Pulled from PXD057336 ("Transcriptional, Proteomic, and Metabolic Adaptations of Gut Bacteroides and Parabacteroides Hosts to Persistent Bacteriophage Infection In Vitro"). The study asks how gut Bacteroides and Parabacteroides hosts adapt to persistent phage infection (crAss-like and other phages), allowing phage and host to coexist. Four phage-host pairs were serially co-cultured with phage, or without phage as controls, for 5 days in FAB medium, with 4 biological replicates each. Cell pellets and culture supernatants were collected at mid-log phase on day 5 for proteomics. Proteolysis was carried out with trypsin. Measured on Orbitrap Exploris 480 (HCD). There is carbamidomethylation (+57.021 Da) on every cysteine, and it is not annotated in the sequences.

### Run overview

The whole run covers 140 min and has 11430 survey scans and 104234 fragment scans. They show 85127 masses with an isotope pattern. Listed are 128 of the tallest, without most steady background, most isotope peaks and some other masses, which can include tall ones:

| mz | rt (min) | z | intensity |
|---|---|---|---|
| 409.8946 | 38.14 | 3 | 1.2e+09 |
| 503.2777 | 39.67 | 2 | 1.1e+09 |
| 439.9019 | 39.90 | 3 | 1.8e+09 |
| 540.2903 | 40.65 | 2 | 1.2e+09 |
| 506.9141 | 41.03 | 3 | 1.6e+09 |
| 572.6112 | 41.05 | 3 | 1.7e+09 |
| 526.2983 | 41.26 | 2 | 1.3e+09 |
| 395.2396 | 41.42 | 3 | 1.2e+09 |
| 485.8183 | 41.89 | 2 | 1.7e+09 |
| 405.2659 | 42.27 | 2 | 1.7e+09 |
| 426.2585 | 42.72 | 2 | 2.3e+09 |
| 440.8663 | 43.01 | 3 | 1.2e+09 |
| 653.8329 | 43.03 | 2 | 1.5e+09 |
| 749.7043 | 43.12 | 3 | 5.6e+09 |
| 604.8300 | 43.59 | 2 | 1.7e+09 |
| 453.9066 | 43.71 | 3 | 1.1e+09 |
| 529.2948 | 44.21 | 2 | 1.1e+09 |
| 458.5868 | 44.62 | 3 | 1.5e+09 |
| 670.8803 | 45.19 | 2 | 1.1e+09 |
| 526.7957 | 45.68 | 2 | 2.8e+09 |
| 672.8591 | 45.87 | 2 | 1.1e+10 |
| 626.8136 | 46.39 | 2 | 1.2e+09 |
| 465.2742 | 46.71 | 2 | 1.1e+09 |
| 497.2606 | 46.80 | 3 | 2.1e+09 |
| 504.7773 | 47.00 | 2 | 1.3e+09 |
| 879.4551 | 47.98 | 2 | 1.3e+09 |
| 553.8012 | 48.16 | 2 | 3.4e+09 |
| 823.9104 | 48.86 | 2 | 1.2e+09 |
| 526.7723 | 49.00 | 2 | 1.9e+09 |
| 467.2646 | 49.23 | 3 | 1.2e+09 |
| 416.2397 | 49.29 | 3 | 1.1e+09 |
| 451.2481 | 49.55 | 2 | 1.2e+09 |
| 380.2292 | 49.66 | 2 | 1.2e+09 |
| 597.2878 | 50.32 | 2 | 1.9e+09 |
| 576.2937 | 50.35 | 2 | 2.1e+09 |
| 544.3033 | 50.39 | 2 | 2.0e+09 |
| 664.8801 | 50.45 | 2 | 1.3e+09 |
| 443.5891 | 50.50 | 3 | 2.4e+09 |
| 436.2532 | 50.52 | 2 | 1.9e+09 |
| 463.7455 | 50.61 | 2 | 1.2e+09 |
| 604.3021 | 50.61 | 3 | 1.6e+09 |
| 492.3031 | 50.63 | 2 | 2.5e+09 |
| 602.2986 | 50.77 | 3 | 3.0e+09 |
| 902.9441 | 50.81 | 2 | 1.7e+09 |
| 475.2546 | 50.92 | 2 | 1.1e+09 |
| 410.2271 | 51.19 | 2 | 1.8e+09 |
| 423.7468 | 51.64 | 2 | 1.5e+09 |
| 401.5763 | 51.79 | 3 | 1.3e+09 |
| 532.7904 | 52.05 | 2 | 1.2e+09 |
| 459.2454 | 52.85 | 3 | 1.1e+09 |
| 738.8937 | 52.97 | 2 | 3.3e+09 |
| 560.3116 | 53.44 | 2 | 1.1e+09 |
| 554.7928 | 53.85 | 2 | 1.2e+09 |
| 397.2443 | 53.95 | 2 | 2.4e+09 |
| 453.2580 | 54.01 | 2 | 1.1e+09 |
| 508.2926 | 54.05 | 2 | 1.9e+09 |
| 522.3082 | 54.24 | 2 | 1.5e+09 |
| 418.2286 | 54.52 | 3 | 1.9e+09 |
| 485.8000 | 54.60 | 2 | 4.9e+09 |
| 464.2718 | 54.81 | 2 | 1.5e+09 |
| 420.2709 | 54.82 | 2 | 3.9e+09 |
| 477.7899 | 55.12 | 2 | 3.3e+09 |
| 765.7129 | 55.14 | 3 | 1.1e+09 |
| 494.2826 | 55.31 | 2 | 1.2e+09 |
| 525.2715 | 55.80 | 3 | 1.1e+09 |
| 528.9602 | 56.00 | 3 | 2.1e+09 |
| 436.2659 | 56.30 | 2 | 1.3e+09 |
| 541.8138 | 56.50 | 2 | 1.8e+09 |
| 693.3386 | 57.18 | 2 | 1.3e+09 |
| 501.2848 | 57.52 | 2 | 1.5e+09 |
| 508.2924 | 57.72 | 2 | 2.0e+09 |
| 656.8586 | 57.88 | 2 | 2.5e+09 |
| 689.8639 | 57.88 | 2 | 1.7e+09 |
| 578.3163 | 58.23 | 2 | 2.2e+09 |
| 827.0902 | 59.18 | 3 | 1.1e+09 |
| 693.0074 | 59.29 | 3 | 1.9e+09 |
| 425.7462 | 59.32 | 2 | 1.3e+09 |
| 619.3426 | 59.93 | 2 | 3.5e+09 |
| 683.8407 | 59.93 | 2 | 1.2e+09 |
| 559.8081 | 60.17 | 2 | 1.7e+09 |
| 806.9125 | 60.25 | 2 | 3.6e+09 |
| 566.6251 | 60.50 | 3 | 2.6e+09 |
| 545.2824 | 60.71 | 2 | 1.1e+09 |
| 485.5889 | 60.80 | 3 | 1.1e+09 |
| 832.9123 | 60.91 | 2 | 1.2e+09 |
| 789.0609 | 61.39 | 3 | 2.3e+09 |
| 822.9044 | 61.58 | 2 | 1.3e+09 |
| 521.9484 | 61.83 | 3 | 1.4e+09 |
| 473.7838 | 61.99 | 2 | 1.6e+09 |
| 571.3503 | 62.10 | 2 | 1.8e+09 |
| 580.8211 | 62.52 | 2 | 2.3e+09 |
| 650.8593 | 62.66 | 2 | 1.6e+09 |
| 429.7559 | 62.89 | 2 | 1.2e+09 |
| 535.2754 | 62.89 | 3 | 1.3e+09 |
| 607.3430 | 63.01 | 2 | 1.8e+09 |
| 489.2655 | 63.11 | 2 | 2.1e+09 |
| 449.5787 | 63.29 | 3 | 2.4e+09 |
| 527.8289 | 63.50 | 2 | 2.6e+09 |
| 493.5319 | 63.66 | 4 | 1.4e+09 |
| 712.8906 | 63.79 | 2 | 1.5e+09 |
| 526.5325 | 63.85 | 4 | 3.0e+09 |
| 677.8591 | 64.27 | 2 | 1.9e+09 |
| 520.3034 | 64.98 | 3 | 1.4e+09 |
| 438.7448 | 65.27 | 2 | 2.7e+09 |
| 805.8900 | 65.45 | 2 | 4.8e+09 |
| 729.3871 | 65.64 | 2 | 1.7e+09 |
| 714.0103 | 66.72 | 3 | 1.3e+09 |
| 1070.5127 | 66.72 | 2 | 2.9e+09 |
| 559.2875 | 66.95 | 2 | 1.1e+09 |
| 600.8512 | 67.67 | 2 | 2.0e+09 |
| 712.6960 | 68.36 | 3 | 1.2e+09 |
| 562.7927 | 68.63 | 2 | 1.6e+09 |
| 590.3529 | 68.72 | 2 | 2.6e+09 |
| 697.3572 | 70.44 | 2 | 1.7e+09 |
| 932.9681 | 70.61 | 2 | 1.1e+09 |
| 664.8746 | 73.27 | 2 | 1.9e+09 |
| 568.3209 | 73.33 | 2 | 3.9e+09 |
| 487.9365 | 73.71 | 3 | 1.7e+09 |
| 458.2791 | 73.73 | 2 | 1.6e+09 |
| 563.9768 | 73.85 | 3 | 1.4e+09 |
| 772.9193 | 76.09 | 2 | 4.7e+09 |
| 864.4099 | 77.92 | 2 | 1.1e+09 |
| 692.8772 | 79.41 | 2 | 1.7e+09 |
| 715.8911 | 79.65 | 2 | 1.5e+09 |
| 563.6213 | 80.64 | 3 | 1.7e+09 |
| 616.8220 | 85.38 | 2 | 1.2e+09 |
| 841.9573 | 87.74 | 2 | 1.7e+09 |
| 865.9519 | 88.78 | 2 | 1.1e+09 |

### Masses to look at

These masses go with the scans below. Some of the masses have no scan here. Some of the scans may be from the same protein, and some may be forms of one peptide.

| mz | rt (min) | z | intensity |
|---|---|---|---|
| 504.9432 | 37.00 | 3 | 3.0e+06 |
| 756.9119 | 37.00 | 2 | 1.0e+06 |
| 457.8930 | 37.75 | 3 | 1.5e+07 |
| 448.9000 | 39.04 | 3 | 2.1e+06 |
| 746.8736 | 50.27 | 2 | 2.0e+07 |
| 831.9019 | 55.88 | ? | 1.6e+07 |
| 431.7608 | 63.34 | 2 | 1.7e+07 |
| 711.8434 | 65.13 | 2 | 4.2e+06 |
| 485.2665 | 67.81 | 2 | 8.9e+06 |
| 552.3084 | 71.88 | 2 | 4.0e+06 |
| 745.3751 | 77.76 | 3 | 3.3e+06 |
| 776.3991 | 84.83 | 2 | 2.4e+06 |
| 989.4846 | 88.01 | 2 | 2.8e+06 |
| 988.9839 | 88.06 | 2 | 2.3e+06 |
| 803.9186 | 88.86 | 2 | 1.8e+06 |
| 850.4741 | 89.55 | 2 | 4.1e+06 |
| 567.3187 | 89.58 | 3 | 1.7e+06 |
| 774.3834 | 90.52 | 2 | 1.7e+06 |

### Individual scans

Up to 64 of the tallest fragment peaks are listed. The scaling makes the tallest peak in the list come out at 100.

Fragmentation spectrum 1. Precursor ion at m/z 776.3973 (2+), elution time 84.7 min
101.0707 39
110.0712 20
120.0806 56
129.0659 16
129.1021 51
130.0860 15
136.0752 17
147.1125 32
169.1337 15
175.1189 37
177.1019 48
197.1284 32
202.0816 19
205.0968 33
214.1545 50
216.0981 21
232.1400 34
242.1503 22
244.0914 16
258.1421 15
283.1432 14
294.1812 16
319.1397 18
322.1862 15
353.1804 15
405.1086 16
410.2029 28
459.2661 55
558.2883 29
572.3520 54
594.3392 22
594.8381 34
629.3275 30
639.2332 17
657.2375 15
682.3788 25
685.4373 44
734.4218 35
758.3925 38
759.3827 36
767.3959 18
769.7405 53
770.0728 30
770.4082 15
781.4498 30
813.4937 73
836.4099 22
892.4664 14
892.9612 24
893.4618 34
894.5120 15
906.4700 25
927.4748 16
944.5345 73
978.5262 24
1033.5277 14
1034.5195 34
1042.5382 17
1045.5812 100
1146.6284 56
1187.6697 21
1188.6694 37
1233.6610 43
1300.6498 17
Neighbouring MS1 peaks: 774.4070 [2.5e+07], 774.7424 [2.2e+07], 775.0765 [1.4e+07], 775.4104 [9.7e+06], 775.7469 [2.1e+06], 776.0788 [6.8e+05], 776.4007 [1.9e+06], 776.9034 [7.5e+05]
Peak assignments: 175.1189 [y1 +R]; 232.1400 [y2 +G]; 459.2661 [y4 +NL]; 572.3520 [y5 +I]; 685.4373 [y6 +I]; 813.4937 [y7 +Q]; 944.5345 [y8 +M]; 1045.5812 [y9 +T]; 1146.6284 [y10 +T]; 1233.6610 [y11 +S]; 205.0968 [b2 +GF]; 319.1397 [b3 +N]; 177.1019 [a2]; 767.3959 [parent-H2O++]; 101.0707 [immonium Q]; 120.0806 [immonium F]
Plausible peptides:
- GFNSTTMQIINLGR | fairly high, 90%

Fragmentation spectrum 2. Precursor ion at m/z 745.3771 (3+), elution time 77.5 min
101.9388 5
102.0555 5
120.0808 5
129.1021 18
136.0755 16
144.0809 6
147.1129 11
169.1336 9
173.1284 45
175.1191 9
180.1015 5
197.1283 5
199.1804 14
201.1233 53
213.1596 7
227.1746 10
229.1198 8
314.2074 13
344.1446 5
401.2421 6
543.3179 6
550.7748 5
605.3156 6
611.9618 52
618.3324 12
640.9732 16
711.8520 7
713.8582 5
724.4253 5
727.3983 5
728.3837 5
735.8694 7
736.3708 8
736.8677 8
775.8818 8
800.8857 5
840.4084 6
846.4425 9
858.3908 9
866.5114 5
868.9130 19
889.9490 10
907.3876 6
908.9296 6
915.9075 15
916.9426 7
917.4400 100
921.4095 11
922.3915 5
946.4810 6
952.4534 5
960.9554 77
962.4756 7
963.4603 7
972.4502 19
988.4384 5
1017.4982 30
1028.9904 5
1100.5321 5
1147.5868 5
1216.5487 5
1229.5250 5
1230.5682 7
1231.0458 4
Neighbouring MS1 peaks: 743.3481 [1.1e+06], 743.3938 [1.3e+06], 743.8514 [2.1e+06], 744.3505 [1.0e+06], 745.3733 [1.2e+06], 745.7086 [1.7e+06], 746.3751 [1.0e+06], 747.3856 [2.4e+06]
Peak assignments: 175.1191 [y1 +R]; 618.3324 [y5]; 846.4425 [y7 +LD]; 711.8520 [y12++]; 775.8818 [y13++ +Q]; 840.4084 [y14++ +E]; 868.9130 [y15++ +G]; 917.4400 [y16++ +P]; 960.9554 [y17++ +S]; 640.9732 [y17+++]; 1017.4982 [y18++ +I]; 201.1233 [b2 +SL]; 314.2074 [b3 +I]; 401.2421 [b4 +S]; 908.9296 [y16-NH3++]; 173.1284 [a2]; 199.1804 [internal LI-CO]; 227.1746 [internal LI]; 229.1198 [internal DL]; 344.1446 [internal DLD]; 102.0555 [immonium E]; 120.0808 [immonium F]
Plausible peptides:
- SLISPGEQFNVTDLDGERTR | fairly high, 90%

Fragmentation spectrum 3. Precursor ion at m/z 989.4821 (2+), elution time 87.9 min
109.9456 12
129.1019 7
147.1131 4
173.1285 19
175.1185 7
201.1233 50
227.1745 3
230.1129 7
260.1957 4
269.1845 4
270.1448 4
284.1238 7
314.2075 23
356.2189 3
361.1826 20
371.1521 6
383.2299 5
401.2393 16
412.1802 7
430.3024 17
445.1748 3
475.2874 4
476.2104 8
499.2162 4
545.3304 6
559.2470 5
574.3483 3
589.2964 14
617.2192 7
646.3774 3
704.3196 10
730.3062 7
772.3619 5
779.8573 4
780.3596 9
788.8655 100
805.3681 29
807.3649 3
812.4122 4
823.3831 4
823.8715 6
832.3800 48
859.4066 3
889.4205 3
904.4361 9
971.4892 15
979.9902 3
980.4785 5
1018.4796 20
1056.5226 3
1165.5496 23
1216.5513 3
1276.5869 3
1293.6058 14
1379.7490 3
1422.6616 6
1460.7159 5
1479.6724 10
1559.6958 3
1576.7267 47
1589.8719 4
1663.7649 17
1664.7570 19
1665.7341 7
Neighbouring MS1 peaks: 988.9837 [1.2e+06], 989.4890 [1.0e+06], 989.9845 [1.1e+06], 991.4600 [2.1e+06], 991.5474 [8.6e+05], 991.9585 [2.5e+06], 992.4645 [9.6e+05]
Peak assignments: 175.1185 [y1 +R]; 361.1826 [y3 +GE]; 476.2104 [y4 +D]; 589.2964 [y5 +L]; 704.3196 [y6 +D]; 805.3681 [y7 +T]; 904.4361 [y8 +V]; 1018.4796 [y9 +N]; 1165.5496 [y10 +F]; 1293.6058 [y11 +Q]; 1422.6616 [y12 +E]; 1479.6724 [y13 +G]; 1576.7267 [y14 +P]; 788.8655 [y14++]; 1663.7649 [y15 +S]; 832.3800 [y15++]; 201.1233 [b2 +SL]; 314.2075 [b3 +I]; 401.2393 [b4 +S]; 812.4122 [b8]; 1276.5869 [y11-NH3]; 1559.6958 [y14-NH3]; 779.8573 [y14-H2O++]; 780.3596 [y14-NH3++]; 823.3831 [y15-H2O++]; 823.8715 [y15-NH3++]; 383.2299 [b4-H2O]; 173.1285 [a2]; 227.1745 [internal LI]; 284.1238 [internal PGE]; 412.1802 [internal PGEQ]; 559.2470 [internal PGEQF]; 1664.7570 [y15 13C]
Plausible peptides:
- SLISPGEQFNVTDLDGER as its M+1 isotope | high, 99%

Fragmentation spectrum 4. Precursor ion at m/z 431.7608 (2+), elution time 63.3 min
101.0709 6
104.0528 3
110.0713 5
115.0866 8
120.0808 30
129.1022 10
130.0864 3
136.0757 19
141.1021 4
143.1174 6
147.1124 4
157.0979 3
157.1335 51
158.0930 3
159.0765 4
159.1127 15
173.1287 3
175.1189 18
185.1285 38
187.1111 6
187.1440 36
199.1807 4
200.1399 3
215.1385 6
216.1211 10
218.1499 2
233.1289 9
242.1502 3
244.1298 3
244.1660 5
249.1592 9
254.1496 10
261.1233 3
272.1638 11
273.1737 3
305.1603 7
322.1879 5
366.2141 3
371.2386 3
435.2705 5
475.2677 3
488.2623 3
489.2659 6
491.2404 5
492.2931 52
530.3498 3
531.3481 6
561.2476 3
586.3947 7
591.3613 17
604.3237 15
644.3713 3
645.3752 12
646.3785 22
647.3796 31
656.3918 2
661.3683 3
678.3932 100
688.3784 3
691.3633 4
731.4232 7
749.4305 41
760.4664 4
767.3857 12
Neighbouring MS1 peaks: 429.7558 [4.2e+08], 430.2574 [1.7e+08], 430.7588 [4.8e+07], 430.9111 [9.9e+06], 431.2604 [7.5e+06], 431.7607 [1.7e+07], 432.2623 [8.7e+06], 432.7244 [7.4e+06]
Peak assignments: 175.1189 [y1 +R]; 322.1879 [y2 +F]; 435.2705 [y3 +I]; 492.2931 [y4 +G]; 591.3613 [y5 +V]; 678.3932 [y6 +S]; 749.4305 [y7 +A]; 185.1285 [b2 +LA]; 272.1638 [b3 +S]; 158.0930 [y1-NH3]; 305.1603 [y2-NH3]; 475.2677 [y4-NH3]; 661.3683 [y6-NH3]; 731.4232 [y7-H2O]; 366.2141 [y7-H2O++]; 254.1496 [b3-H2O]; 157.1335 [a2]; 244.1660 [a3]; 129.1022 [internal VG-CO]; 157.0979 [internal VG]; 159.0765 [internal AS]; 244.1298 [internal SVG]; 120.0808 [immonium F]
Plausible peptides:
- LASVGIFR | high, 99%

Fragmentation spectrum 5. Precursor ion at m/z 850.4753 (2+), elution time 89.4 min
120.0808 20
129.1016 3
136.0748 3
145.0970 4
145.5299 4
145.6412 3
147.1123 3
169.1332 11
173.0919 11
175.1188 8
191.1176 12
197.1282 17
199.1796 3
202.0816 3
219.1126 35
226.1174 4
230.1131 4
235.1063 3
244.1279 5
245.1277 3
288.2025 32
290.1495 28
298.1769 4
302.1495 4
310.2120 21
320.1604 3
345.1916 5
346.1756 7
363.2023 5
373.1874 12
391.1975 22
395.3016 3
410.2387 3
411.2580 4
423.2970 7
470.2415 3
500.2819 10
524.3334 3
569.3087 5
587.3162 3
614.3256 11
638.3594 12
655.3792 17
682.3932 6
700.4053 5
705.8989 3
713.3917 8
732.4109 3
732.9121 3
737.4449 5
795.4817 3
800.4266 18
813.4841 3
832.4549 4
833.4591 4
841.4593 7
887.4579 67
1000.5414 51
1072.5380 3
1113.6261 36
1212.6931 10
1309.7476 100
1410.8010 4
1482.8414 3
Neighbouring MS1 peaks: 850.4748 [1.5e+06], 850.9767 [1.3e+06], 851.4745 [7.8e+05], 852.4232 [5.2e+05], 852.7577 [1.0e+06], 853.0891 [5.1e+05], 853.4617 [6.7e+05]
Peak assignments: 175.1188 [y1 +R]; 288.2025 [y2 +I]; 500.2819 [y4 +PD]; 614.3256 [y5 +N]; 713.3917 [y6 +V]; 800.4266 [y7 +S]; 887.4579 [y8 +S]; 1000.5414 [y9 +I]; 1113.6261 [y10 +L]; 1212.6931 [y11 +V]; 1309.7476 [y12 +P]; 655.3792 [y12++]; 1410.8010 [y13 +T]; 705.8989 [y13++]; 219.1126 [b2 +FA]; 290.1495 [b3 +A]; 391.1975 [b4 +T]; 587.3162 [b6 +PV]; 700.4053 [b7 +L]; 813.4841 [b8 +I]; 732.4109 [y14-H2O++]; 732.9121 [y14-NH3++]; 373.1874 [b4-H2O]; 470.2415 [b5-H2O]; 569.3087 [b6-H2O]; 682.3932 [b7-H2O]; 795.4817 [b8-H2O]; 191.1176 [a2]; 363.2023 [a4]; 841.4593 [parent-H2O++]; 145.0970 [internal AT-CO]; 169.1332 [internal PV-CO]; 173.0919 [internal AT]; 197.1282 [internal PV]; 226.1174 [internal AAT-H2O]; 244.1279 [internal AAT]; 298.1769 [internal TPV]; 310.2120 [internal PVL]; 411.2580 [internal TPVL]; 423.2970 [internal PVLI]; 120.0808 [immonium F]
Plausible peptides:
- FAATPVLISSVNPDIR | high, 99%

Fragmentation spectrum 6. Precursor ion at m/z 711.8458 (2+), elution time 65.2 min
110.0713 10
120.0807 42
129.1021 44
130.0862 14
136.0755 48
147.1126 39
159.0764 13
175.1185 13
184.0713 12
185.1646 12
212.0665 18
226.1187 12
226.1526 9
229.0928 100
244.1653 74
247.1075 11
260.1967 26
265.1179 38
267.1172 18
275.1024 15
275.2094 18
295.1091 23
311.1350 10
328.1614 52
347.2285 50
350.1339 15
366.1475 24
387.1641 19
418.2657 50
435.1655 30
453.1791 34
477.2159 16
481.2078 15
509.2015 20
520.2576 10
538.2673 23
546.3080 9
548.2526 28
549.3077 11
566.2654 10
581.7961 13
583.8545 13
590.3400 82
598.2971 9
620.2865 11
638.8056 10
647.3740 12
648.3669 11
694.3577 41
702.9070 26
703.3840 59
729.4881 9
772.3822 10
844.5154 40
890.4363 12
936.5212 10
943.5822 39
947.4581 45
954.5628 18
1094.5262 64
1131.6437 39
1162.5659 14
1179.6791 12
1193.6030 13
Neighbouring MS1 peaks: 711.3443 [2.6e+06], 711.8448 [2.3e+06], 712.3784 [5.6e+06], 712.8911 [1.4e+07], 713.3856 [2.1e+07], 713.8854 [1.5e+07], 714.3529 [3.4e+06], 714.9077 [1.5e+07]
Peak assignments: 147.1126 [y1 +K]; 546.3080 [y4 +WNV]; 890.4363 [y8]; 947.4581 [y9 +G]; 1094.5262 [y10 +F]; 1193.6030 [y11 +V]; 229.0928 [b2 +NN]; 328.1614 [b3 +V]; 129.1021 [y1-H2O]; 130.0862 [y1-NH3]; 212.0665 [b2-NH3]; 311.1350 [b3-NH3]; 120.0807 [immonium F]
Plausible peptides:
- NNVFGGGETWNVK as its M+1 isotope | high, 99%

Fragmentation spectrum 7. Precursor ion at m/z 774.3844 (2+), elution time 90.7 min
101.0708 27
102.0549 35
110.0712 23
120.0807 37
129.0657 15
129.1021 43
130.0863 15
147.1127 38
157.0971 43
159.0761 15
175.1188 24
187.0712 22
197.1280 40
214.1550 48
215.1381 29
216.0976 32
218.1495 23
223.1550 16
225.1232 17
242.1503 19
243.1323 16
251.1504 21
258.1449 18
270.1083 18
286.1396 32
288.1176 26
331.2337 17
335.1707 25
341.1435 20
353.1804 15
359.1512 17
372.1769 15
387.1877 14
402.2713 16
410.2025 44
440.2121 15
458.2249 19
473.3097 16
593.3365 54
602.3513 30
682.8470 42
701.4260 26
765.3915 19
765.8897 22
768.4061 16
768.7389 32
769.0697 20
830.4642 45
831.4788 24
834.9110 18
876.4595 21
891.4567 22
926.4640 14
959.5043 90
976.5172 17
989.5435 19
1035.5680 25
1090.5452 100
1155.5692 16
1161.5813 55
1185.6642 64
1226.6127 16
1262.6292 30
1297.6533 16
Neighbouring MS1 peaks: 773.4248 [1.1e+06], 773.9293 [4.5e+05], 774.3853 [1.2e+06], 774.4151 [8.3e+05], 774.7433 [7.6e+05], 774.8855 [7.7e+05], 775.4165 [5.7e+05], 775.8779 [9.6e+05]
Peak assignments: 147.1127 [y1 +K]; 218.1495 [y2 +A]; 331.2337 [y3 +L]; 402.2713 [y4 +A]; 473.3097 [y5 +A]; 602.3513 [y6 +E]; 701.4260 [y7 +V]; 830.4642 [y8 +E]; 959.5043 [y9 +E]; 1090.5452 [y10 +M]; 1161.5813 [y11 +A]; 1262.6292 [y12 +T]; 157.0971 [b2 +VG]; 286.1396 [b3 +E]; 387.1877 [b4 +T]; 458.2249 [b5 +A]; 130.0863 [y1-NH3]; 440.2121 [b5-H2O]; 129.1021 [a2]; 258.1449 [a3]; 270.1083 [internal GET-H2O]; 288.1176 [internal GET]; 102.0549 [immonium E]
Plausible peptides:
- VGETAMEEVEAALAK | high, 99%

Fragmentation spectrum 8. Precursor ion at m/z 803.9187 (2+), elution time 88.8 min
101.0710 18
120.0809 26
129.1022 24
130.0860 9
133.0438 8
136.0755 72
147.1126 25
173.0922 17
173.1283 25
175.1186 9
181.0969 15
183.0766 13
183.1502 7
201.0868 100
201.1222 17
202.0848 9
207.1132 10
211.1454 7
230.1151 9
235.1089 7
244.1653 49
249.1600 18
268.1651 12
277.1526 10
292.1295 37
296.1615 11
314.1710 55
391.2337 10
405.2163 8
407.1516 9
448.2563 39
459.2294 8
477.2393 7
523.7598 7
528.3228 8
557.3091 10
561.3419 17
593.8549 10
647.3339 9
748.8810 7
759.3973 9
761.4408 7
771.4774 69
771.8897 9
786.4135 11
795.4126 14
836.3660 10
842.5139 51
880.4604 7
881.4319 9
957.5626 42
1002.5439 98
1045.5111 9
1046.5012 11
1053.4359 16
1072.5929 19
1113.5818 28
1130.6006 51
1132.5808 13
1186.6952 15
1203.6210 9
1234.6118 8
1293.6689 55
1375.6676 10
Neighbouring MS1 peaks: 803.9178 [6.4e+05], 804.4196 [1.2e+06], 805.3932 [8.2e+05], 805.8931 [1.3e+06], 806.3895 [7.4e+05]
Peak assignments: 147.1126 [y1 +K]; 244.1653 [y2 +P]; 391.2337 [y3 +F]; 448.2563 [y4 +G]; 561.3419 [y5 +I]; 771.4774 [y7 +PI]; 842.5139 [y8 +A]; 1002.5439 [y9 +C]; 1130.6006 [y10 +Q]; 1293.6689 [y11 +Y]; 647.3339 [y11++]; 201.0868 [b2 +EA]; 314.1710 [b3 +I]; 477.2393 [b4 +Y]; 836.3660 [b7 +QCA]; 1046.5012 [b9 +PI]; 129.1022 [y1-H2O]; 130.0860 [y1-NH3]; 1113.5818 [y10-NH3]; 183.0766 [b2-H2O]; 296.1615 [b3-H2O]; 459.2294 [b4-H2O]; 173.0922 [a2]; 795.4126 [parent-NH3++]; 183.1502 [internal PI-CO]; 211.1454 [internal PI]; 249.1600 [internal IY-CO]; 277.1526 [internal IY]; 292.1295 [internal YQ]; 405.2163 [internal IYQ]; 101.0710 [immonium Q]; 120.0809 [immonium F]; 133.0438 [immonium C(cam)]; 136.0755 [immonium Y]
Plausible peptides:
- EAIYQCAPIIGFPK | high, 99%

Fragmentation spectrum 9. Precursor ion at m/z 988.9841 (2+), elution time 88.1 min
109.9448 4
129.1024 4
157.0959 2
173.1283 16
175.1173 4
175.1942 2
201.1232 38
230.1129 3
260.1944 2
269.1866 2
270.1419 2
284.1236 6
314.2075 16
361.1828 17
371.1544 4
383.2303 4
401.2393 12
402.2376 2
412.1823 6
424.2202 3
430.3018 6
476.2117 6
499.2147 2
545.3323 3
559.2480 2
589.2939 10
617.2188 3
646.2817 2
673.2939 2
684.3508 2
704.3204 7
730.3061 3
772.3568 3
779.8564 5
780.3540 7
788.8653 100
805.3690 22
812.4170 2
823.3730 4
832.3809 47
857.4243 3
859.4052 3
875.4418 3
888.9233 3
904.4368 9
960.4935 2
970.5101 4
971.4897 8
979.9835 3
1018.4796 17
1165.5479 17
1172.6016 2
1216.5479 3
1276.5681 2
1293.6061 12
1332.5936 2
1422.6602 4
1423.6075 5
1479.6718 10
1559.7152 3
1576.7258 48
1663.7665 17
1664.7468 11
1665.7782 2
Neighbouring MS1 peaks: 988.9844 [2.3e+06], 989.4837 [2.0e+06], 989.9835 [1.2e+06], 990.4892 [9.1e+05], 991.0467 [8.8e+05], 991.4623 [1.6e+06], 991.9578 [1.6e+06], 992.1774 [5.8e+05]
Against scan 2, this peptide measures about 257.16 Da lighter. Recurring here: scan 2's b2, b3, b4 and y1. Moved by the same mass, divided by the ion's charge: that scan's y5 to 361.1828 (y3 here), y7 to 589.2939 (y5 here), y16++ to 788.8653 (y14++ here), y17++ to 832.3809 (y15++ here), y18++ to 888.9233 (y16++ here).
Peak assignments: 175.1173 [y1 +R]; 361.1828 [y3 +GE]; 476.2117 [y4 +D]; 589.2939 [y5 +L]; 704.3204 [y6 +D]; 805.3690 [y7 +T]; 904.4368 [y8 +V]; 1018.4796 [y9 +N]; 1165.5479 [y10 +F]; 1293.6061 [y11 +Q]; 1422.6602 [y12 +E]; 1479.6718 [y13 +G]; 1576.7258 [y14 +P]; 788.8653 [y14++]; 1663.7665 [y15 +S]; 832.3809 [y15++]; 888.9233 [y16++ +I]; 201.1232 [b2 +SL]; 314.2075 [b3 +I]; 401.2393 [b4 +S]; 684.3508 [b7 +PGE]; 812.4170 [b8 +Q]; 1172.6016 [b11 +FNV]; 779.8564 [y14-H2O++]; 780.3540 [y14-NH3++]; 823.3730 [y15-H2O++]; 383.2303 [b4-H2O]; 173.1283 [a2]; 979.9835 [parent-H2O++]; 284.1236 [internal PGE]; 371.1544 [internal SPGE]; 412.1823 [internal PGEQ]; 559.2480 [internal PGEQF]; 673.2939 [internal PGEQFN]
Plausible peptides:
- SLISPGEQFNVTDLDGER | high, 99%

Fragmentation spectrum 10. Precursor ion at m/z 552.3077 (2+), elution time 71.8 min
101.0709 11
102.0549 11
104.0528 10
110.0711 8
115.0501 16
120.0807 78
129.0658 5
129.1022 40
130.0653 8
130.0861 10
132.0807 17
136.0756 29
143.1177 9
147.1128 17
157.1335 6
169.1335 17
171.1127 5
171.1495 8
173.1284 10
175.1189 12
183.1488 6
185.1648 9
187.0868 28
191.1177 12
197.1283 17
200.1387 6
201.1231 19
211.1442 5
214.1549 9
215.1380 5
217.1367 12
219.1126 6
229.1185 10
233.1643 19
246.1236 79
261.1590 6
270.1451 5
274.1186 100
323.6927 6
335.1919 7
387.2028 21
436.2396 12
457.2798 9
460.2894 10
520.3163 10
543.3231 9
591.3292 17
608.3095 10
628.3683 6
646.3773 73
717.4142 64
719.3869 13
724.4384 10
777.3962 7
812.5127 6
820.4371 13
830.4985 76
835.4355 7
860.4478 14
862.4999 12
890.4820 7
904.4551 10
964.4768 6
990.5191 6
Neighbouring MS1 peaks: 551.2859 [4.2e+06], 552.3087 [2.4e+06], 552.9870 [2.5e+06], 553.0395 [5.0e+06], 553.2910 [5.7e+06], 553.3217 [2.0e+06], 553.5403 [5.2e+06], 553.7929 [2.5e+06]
Peak assignments: 147.1128 [y1 +K]; 335.1919 [y3 +TS]; 436.2396 [y4 +T]; 646.3773 [y6 +PL]; 323.6927 [y6++]; 717.4142 [y7 +A]; 830.4985 [y8 +L]; 274.1186 [b2 +SW]; 387.2028 [b3 +L]; 129.1022 [y1-H2O]; 130.0861 [y1-NH3]; 628.3683 [y6-H2O]; 246.1236 [a2]; 183.1488 [internal PL-CO]; 197.1283 [internal LT-H2O]; 211.1442 [internal PL]; 215.1380 [internal LT]
Plausible peptides:
- SWLAPLTTSK | high, 99%
Another precursor seems to contribute: FLKEVCLLNQENIMDSKK/4 at m/z 553.04, with 261.1590 [b2]; 608.3095 [y5]; 777.3962 [b6]; 835.4355 [y7]; 890.4820 [b7]; 964.4768 [y8]

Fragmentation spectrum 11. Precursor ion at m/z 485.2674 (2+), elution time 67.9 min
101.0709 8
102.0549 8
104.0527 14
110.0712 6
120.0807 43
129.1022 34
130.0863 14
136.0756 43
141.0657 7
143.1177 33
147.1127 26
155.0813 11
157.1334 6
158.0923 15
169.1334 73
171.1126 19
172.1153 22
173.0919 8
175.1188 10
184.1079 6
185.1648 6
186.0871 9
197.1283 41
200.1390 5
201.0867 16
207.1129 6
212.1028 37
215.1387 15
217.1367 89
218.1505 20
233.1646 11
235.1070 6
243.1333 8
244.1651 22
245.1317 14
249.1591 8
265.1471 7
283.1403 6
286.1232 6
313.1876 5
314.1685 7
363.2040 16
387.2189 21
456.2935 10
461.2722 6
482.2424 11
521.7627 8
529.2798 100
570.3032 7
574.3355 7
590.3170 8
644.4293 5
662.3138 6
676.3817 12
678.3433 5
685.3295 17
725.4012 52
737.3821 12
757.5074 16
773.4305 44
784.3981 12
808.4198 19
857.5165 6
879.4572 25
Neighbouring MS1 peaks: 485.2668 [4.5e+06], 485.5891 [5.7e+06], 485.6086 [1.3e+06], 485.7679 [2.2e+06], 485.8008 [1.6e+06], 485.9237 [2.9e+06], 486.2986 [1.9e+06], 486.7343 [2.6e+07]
Peak assignments: 147.1127 [y1 +K]; 244.1651 [y2 +P]; 529.2798 [y5 +PGM]; 265.1471 [y5++]; 725.4012 [y7 +PV]; 363.2040 [y7++]; 245.1317 [b2 +MI]; 129.1022 [y1-H2O]; 130.0863 [y1-NH3]; 217.1367 [a2]; 286.1232 [internal PGM]; 482.2424 [internal PVPGM]; 104.0527 [immonium M]
Plausible peptides:
- MIPVPGMPK | high, 99%
Another precursor seems to contribute: VAELYAAFEKDAK/3 at m/z 485.59, with 171.1126 [b2]; 218.1505 [y2]; 461.2722 [y4]; 590.3170 [y5]; 737.3821 [y6]; 808.4198 [y7]; 879.4572 [y8]

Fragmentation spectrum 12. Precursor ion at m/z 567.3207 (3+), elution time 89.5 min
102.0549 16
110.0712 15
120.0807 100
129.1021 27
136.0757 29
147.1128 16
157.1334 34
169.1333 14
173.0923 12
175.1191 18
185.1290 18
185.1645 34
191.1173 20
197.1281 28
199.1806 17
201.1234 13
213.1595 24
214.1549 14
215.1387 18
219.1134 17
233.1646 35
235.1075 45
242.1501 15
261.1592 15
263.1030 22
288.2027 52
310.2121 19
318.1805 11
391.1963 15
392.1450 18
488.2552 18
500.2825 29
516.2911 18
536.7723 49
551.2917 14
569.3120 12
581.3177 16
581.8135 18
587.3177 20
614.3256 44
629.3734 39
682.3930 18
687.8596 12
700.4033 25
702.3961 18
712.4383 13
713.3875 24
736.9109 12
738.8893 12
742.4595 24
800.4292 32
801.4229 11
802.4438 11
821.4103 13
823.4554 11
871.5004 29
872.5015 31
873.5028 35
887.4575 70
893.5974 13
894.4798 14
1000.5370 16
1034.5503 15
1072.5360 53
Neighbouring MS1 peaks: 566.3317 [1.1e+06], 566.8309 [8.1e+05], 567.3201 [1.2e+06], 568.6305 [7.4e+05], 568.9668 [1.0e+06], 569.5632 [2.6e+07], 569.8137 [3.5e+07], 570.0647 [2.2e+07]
The same neutral mass as scan 5, at another charge and at about the same time. Shared peaks include scan 5's y1, y2, y4, y5, y6, y7, y8 and y9.
Peak assignments: 175.1191 [y1 +R]; 288.2027 [y2 +I]; 500.2825 [y4 +PD]; 614.3256 [y5 +N]; 713.3875 [y6 +V]; 800.4292 [y7 +S]; 887.4575 [y8 +S]; 1000.5370 [y9 +I]; 219.1134 [b2 +FA]; 391.1963 [b4 +AT]; 488.2552 [b5 +P]; 587.3177 [b6 +V]; 700.4033 [b7 +L]; 569.3120 [b6-H2O]; 682.3930 [b7-H2O]; 191.1173 [a2]; 310.2121 [internal PVL]; 120.0807 [immonium F]
Plausible peptides:
- FAATPVLISSVNPDIR | fairly high, 90%

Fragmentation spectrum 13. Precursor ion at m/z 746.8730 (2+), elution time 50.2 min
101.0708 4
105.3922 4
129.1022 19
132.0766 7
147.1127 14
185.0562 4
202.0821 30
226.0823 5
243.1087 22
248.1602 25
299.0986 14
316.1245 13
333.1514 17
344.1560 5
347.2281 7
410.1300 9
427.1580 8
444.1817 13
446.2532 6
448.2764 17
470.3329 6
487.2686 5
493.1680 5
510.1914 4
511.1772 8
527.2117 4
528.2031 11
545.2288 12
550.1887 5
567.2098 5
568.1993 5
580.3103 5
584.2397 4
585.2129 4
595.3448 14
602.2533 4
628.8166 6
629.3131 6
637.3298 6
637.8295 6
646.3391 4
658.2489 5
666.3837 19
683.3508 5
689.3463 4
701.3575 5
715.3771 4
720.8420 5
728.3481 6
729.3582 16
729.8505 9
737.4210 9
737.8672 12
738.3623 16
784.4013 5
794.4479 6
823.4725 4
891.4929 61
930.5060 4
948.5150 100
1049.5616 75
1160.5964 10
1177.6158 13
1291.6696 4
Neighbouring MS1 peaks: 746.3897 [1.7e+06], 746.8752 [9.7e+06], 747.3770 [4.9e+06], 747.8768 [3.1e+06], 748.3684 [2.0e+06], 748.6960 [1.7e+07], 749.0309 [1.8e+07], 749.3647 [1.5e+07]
Peak assignments: 147.1127 [y1 +K]; 248.1602 [y2 +T]; 347.2281 [y3 +V]; 448.2764 [y4 +T]; 595.3448 [y5 +F]; 666.3837 [y6 +A]; 737.4210 [y7 +A]; 794.4479 [y8 +G]; 891.4929 [y9 +P]; 446.2532 [y9++]; 948.5150 [y10 +G]; 1049.5616 [y11 +T]; 1177.6158 [y12 +Q]; 1291.6696 [y13 +N]; 646.3391 [y13++]; 202.0821 [b2 +SN]; 316.1245 [b3 +N]; 444.1817 [b4 +Q]; 545.2288 [b5 +T]; 602.2533 [b6 +G]; 129.1022 [y1-H2O]; 930.5060 [y10-H2O]; 1160.5964 [y12-NH3]; 580.3103 [y12-H2O++]; 637.3298 [y13-H2O++]; 637.8295 [y13-NH3++]; 185.0562 [b2-NH3]; 299.0986 [b3-NH3]; 427.1580 [b4-NH3]; 528.2031 [b5-NH3]; 584.2397 [b6-H2O]; 737.8672 [parent-H2O++]; 738.3623 [parent-NH3++]; 243.1087 [internal NQ]; 344.1560 [internal NQT]; 101.0708 [immonium Q]
Plausible peptides:
- SNNQTGPGAAFTVTK | high, 99%

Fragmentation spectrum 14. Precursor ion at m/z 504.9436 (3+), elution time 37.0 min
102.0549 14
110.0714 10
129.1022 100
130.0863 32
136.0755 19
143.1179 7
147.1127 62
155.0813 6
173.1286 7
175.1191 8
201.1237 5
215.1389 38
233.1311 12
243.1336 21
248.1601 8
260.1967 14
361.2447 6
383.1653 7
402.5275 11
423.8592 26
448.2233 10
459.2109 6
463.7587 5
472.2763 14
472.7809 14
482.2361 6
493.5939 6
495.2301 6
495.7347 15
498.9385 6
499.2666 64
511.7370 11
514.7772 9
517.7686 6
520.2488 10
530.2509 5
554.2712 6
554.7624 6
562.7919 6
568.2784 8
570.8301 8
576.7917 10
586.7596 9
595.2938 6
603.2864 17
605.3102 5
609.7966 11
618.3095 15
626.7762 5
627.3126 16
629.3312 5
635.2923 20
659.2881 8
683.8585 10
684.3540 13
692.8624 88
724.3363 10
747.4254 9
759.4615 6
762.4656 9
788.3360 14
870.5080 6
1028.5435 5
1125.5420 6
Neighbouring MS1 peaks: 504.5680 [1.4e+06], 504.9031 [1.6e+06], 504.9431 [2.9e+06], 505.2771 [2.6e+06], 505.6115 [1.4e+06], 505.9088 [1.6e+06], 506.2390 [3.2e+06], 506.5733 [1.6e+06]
Peak assignments: 147.1127 [y1 +K]; 260.1967 [y2 +L]; 361.2447 [y3 +T]; 870.5080 [y8]; 570.8301 [y10++ +NR]; 692.8624 [y12++ +DE]; 520.2488 [b9++]; 576.7917 [b10++ +L]; 627.3126 [b11++ +T]; 683.8585 [b12++ +L]; 129.1022 [y1-H2O]; 130.0863 [y1-NH3]; 684.3540 [y12-NH3++]; 511.7370 [b9-NH3++]; 568.2784 [b10-NH3++]; 618.3095 [b11-H2O++]; 498.9385 [parent-H2O+++]; 499.2666 [parent-NH3+++]; 215.1389 [internal LT]; 102.0549 [immonium E]
Plausible peptides:
- KDENRPNGQLTLK | high, 99%
Another precursor seems to contribute: IEPGNNVEEAHM(ox)R/3 at m/z 504.57, with 175.1191 [y1]; 243.1336 [b2]; 459.2109 [y3]; 530.2509 [y4]; 659.2881 [y5]; 788.3360 [y6]

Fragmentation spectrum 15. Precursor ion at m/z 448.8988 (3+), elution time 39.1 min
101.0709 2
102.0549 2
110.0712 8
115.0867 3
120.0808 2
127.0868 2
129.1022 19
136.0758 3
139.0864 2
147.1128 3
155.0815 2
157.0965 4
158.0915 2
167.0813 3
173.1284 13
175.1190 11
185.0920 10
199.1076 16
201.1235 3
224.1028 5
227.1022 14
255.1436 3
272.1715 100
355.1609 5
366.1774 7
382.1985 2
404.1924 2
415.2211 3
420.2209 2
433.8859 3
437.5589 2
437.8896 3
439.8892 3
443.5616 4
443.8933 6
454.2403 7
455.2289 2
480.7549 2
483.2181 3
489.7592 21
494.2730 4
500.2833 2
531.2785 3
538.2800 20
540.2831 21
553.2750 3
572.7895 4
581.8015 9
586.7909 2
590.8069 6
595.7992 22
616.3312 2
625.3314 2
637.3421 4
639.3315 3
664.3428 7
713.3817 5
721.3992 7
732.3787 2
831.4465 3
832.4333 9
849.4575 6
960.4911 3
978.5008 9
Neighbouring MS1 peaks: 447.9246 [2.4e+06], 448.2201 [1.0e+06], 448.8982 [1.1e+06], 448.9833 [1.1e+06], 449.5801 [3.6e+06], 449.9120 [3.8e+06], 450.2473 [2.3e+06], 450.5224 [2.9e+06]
Peak assignments: 147.1128 [y1 +K]; 616.3312 [y5]; 713.3817 [y6 +P]; 572.7895 [y11++]; 201.1235 [b2 +SI]; 129.1022 [y1-H2O]; 173.1284 [a2]; 102.0549 [immonium E]; 136.0758 [immonium Y]
Plausible peptides:
- SIGPGGYPPDKEK | low, 55%

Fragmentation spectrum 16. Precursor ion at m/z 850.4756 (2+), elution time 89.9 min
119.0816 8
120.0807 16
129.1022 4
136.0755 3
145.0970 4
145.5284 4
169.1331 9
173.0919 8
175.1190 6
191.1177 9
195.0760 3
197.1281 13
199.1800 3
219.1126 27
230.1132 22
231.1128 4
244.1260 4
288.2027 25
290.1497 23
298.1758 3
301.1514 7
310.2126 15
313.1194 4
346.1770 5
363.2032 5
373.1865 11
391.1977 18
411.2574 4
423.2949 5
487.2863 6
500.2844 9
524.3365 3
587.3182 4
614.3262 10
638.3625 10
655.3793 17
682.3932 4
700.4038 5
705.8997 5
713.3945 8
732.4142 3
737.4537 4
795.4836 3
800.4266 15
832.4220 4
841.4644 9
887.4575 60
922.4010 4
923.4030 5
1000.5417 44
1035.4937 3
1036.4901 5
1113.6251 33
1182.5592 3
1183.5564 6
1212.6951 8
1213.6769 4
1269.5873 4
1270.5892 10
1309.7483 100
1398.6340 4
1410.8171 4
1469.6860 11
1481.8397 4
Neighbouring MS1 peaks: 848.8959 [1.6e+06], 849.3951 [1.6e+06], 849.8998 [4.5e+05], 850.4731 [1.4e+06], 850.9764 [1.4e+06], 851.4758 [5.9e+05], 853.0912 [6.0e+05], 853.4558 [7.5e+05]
Same precursor as scan 5 and at about the same time. Shared peaks include scan 5's y7, y8, y9, y10, y11, y12, y12++ and y13++.
Peak assignments: 175.1190 [y1 +R]; 288.2027 [y2 +I]; 500.2844 [y4 +PD]; 614.3262 [y5 +N]; 713.3945 [y6 +V]; 800.4266 [y7 +S]; 887.4575 [y8 +S]; 1000.5417 [y9 +I]; 1113.6251 [y10 +L]; 1212.6951 [y11 +V]; 1309.7483 [y12 +P]; 655.3793 [y12++]; 705.8997 [y13++ +T]; 1481.8397 [y14 +A]; 219.1126 [b2 +FA]; 290.1497 [b3 +A]; 391.1977 [b4 +T]; 587.3182 [b6 +PV]; 700.4038 [b7 +L]; 732.4142 [y14-H2O++]; 373.1865 [b4-H2O]; 682.3932 [b7-H2O]; 795.4836 [b8-H2O]; 191.1177 [a2]; 363.2032 [a4]; 841.4644 [parent-H2O++]; 145.0970 [internal AT-CO]; 169.1331 [internal PV-CO]; 173.0919 [internal AT]; 197.1281 [internal PV]; 298.1758 [internal TPV]; 301.1514 [internal SVN]; 310.2126 [internal PVL]; 411.2574 [internal TPVL]; 423.2949 [internal PVLI]; 120.0807 [immonium F]
Plausible peptides:
- FAATPVLISSVNPDIR | high, 99%

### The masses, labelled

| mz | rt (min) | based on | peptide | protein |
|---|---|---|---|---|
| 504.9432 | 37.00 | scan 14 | KDENRPNGQLTLK | Bacterial surface antigen (D15) domain-containing protein (A0A412YF88) |
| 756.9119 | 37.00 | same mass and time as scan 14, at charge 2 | KDENRPNGQLTLK | Bacterial surface antigen (D15) domain-containing protein (A0A412YF88) |
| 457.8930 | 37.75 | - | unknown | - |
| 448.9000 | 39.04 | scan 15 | SIGPGGYPPDKEK (uncertain) | Bacterial surface antigen (D15) domain-containing protein (A0A412YF88), if the peptide is right |
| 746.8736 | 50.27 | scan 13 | SNNQTGPGAAFTVTK | Bacterial surface antigen (D15) domain-containing protein (A0A412YF88) |
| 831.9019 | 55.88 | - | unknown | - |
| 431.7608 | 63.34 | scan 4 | LASVGIFR | Bacterial surface antigen (D15) domain-containing protein (A0A412YF88) |
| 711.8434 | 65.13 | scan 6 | NNVFGGGETWNVK as its M+1 isotope | Bacterial surface antigen (D15) domain-containing protein (A0A412YF88) |
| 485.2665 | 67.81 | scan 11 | MIPVPGMPK | Bacterial surface antigen (D15) domain-containing protein (A0A412YF88) |
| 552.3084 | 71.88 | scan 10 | SWLAPLTTSK | Carboxymuconolactone decarboxylase family protein (A0A6N2X5D3) |
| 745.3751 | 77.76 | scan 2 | SLISPGEQFNVTDLDGERTR | Bacterial surface antigen (D15) domain-containing protein (A0A412YF88) |
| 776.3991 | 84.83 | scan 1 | GFNSTTMQIINLGR | Bacterial surface antigen (D15) domain-containing protein (A0A412YF88) |
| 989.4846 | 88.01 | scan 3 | SLISPGEQFNVTDLDGER as its M+1 isotope | Bacterial surface antigen (D15) domain-containing protein (A0A412YF88) |
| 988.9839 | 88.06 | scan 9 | SLISPGEQFNVTDLDGER | Bacterial surface antigen (D15) domain-containing protein (A0A412YF88) |
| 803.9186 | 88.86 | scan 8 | EAIYQCAPIIGFPK | Carboxymuconolactone decarboxylase family protein (A0A6N2X5D3) |
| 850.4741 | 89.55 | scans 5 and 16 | FAATPVLISSVNPDIR | Bacterial surface antigen (D15) domain-containing protein (A0A412YF88) |
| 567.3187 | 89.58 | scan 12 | FAATPVLISSVNPDIR | Bacterial surface antigen (D15) domain-containing protein (A0A412YF88) |
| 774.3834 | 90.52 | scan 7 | VGETAMEEVEAALAK | Bacterial surface antigen (D15) domain-containing protein (A0A412YF88) |

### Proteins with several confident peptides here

- Scans 1, 2, 3, 4, 5, 6, 7, 9, 11, 12, 13, 14 and 16: 10 peptides of Bacterial surface antigen (D15) domain-containing protein (DWW10_05085, A0A412YF88, Bacteroides intestinalis). These scans cover residues 46-60, 101-116, 169-182, 185-204, 240-248, 336-343, 385-412 and 708-720 of its 782 residues. Scan 15 may belong here too.
- Scans 8 and 10: 2 peptides of Carboxymuconolactone decarboxylase family protein (BILFYP9_04265, A0A6N2X5D3, Bacteroides intestinalis). These scans cover residues 52-61 and 259-272 of its 418 residues.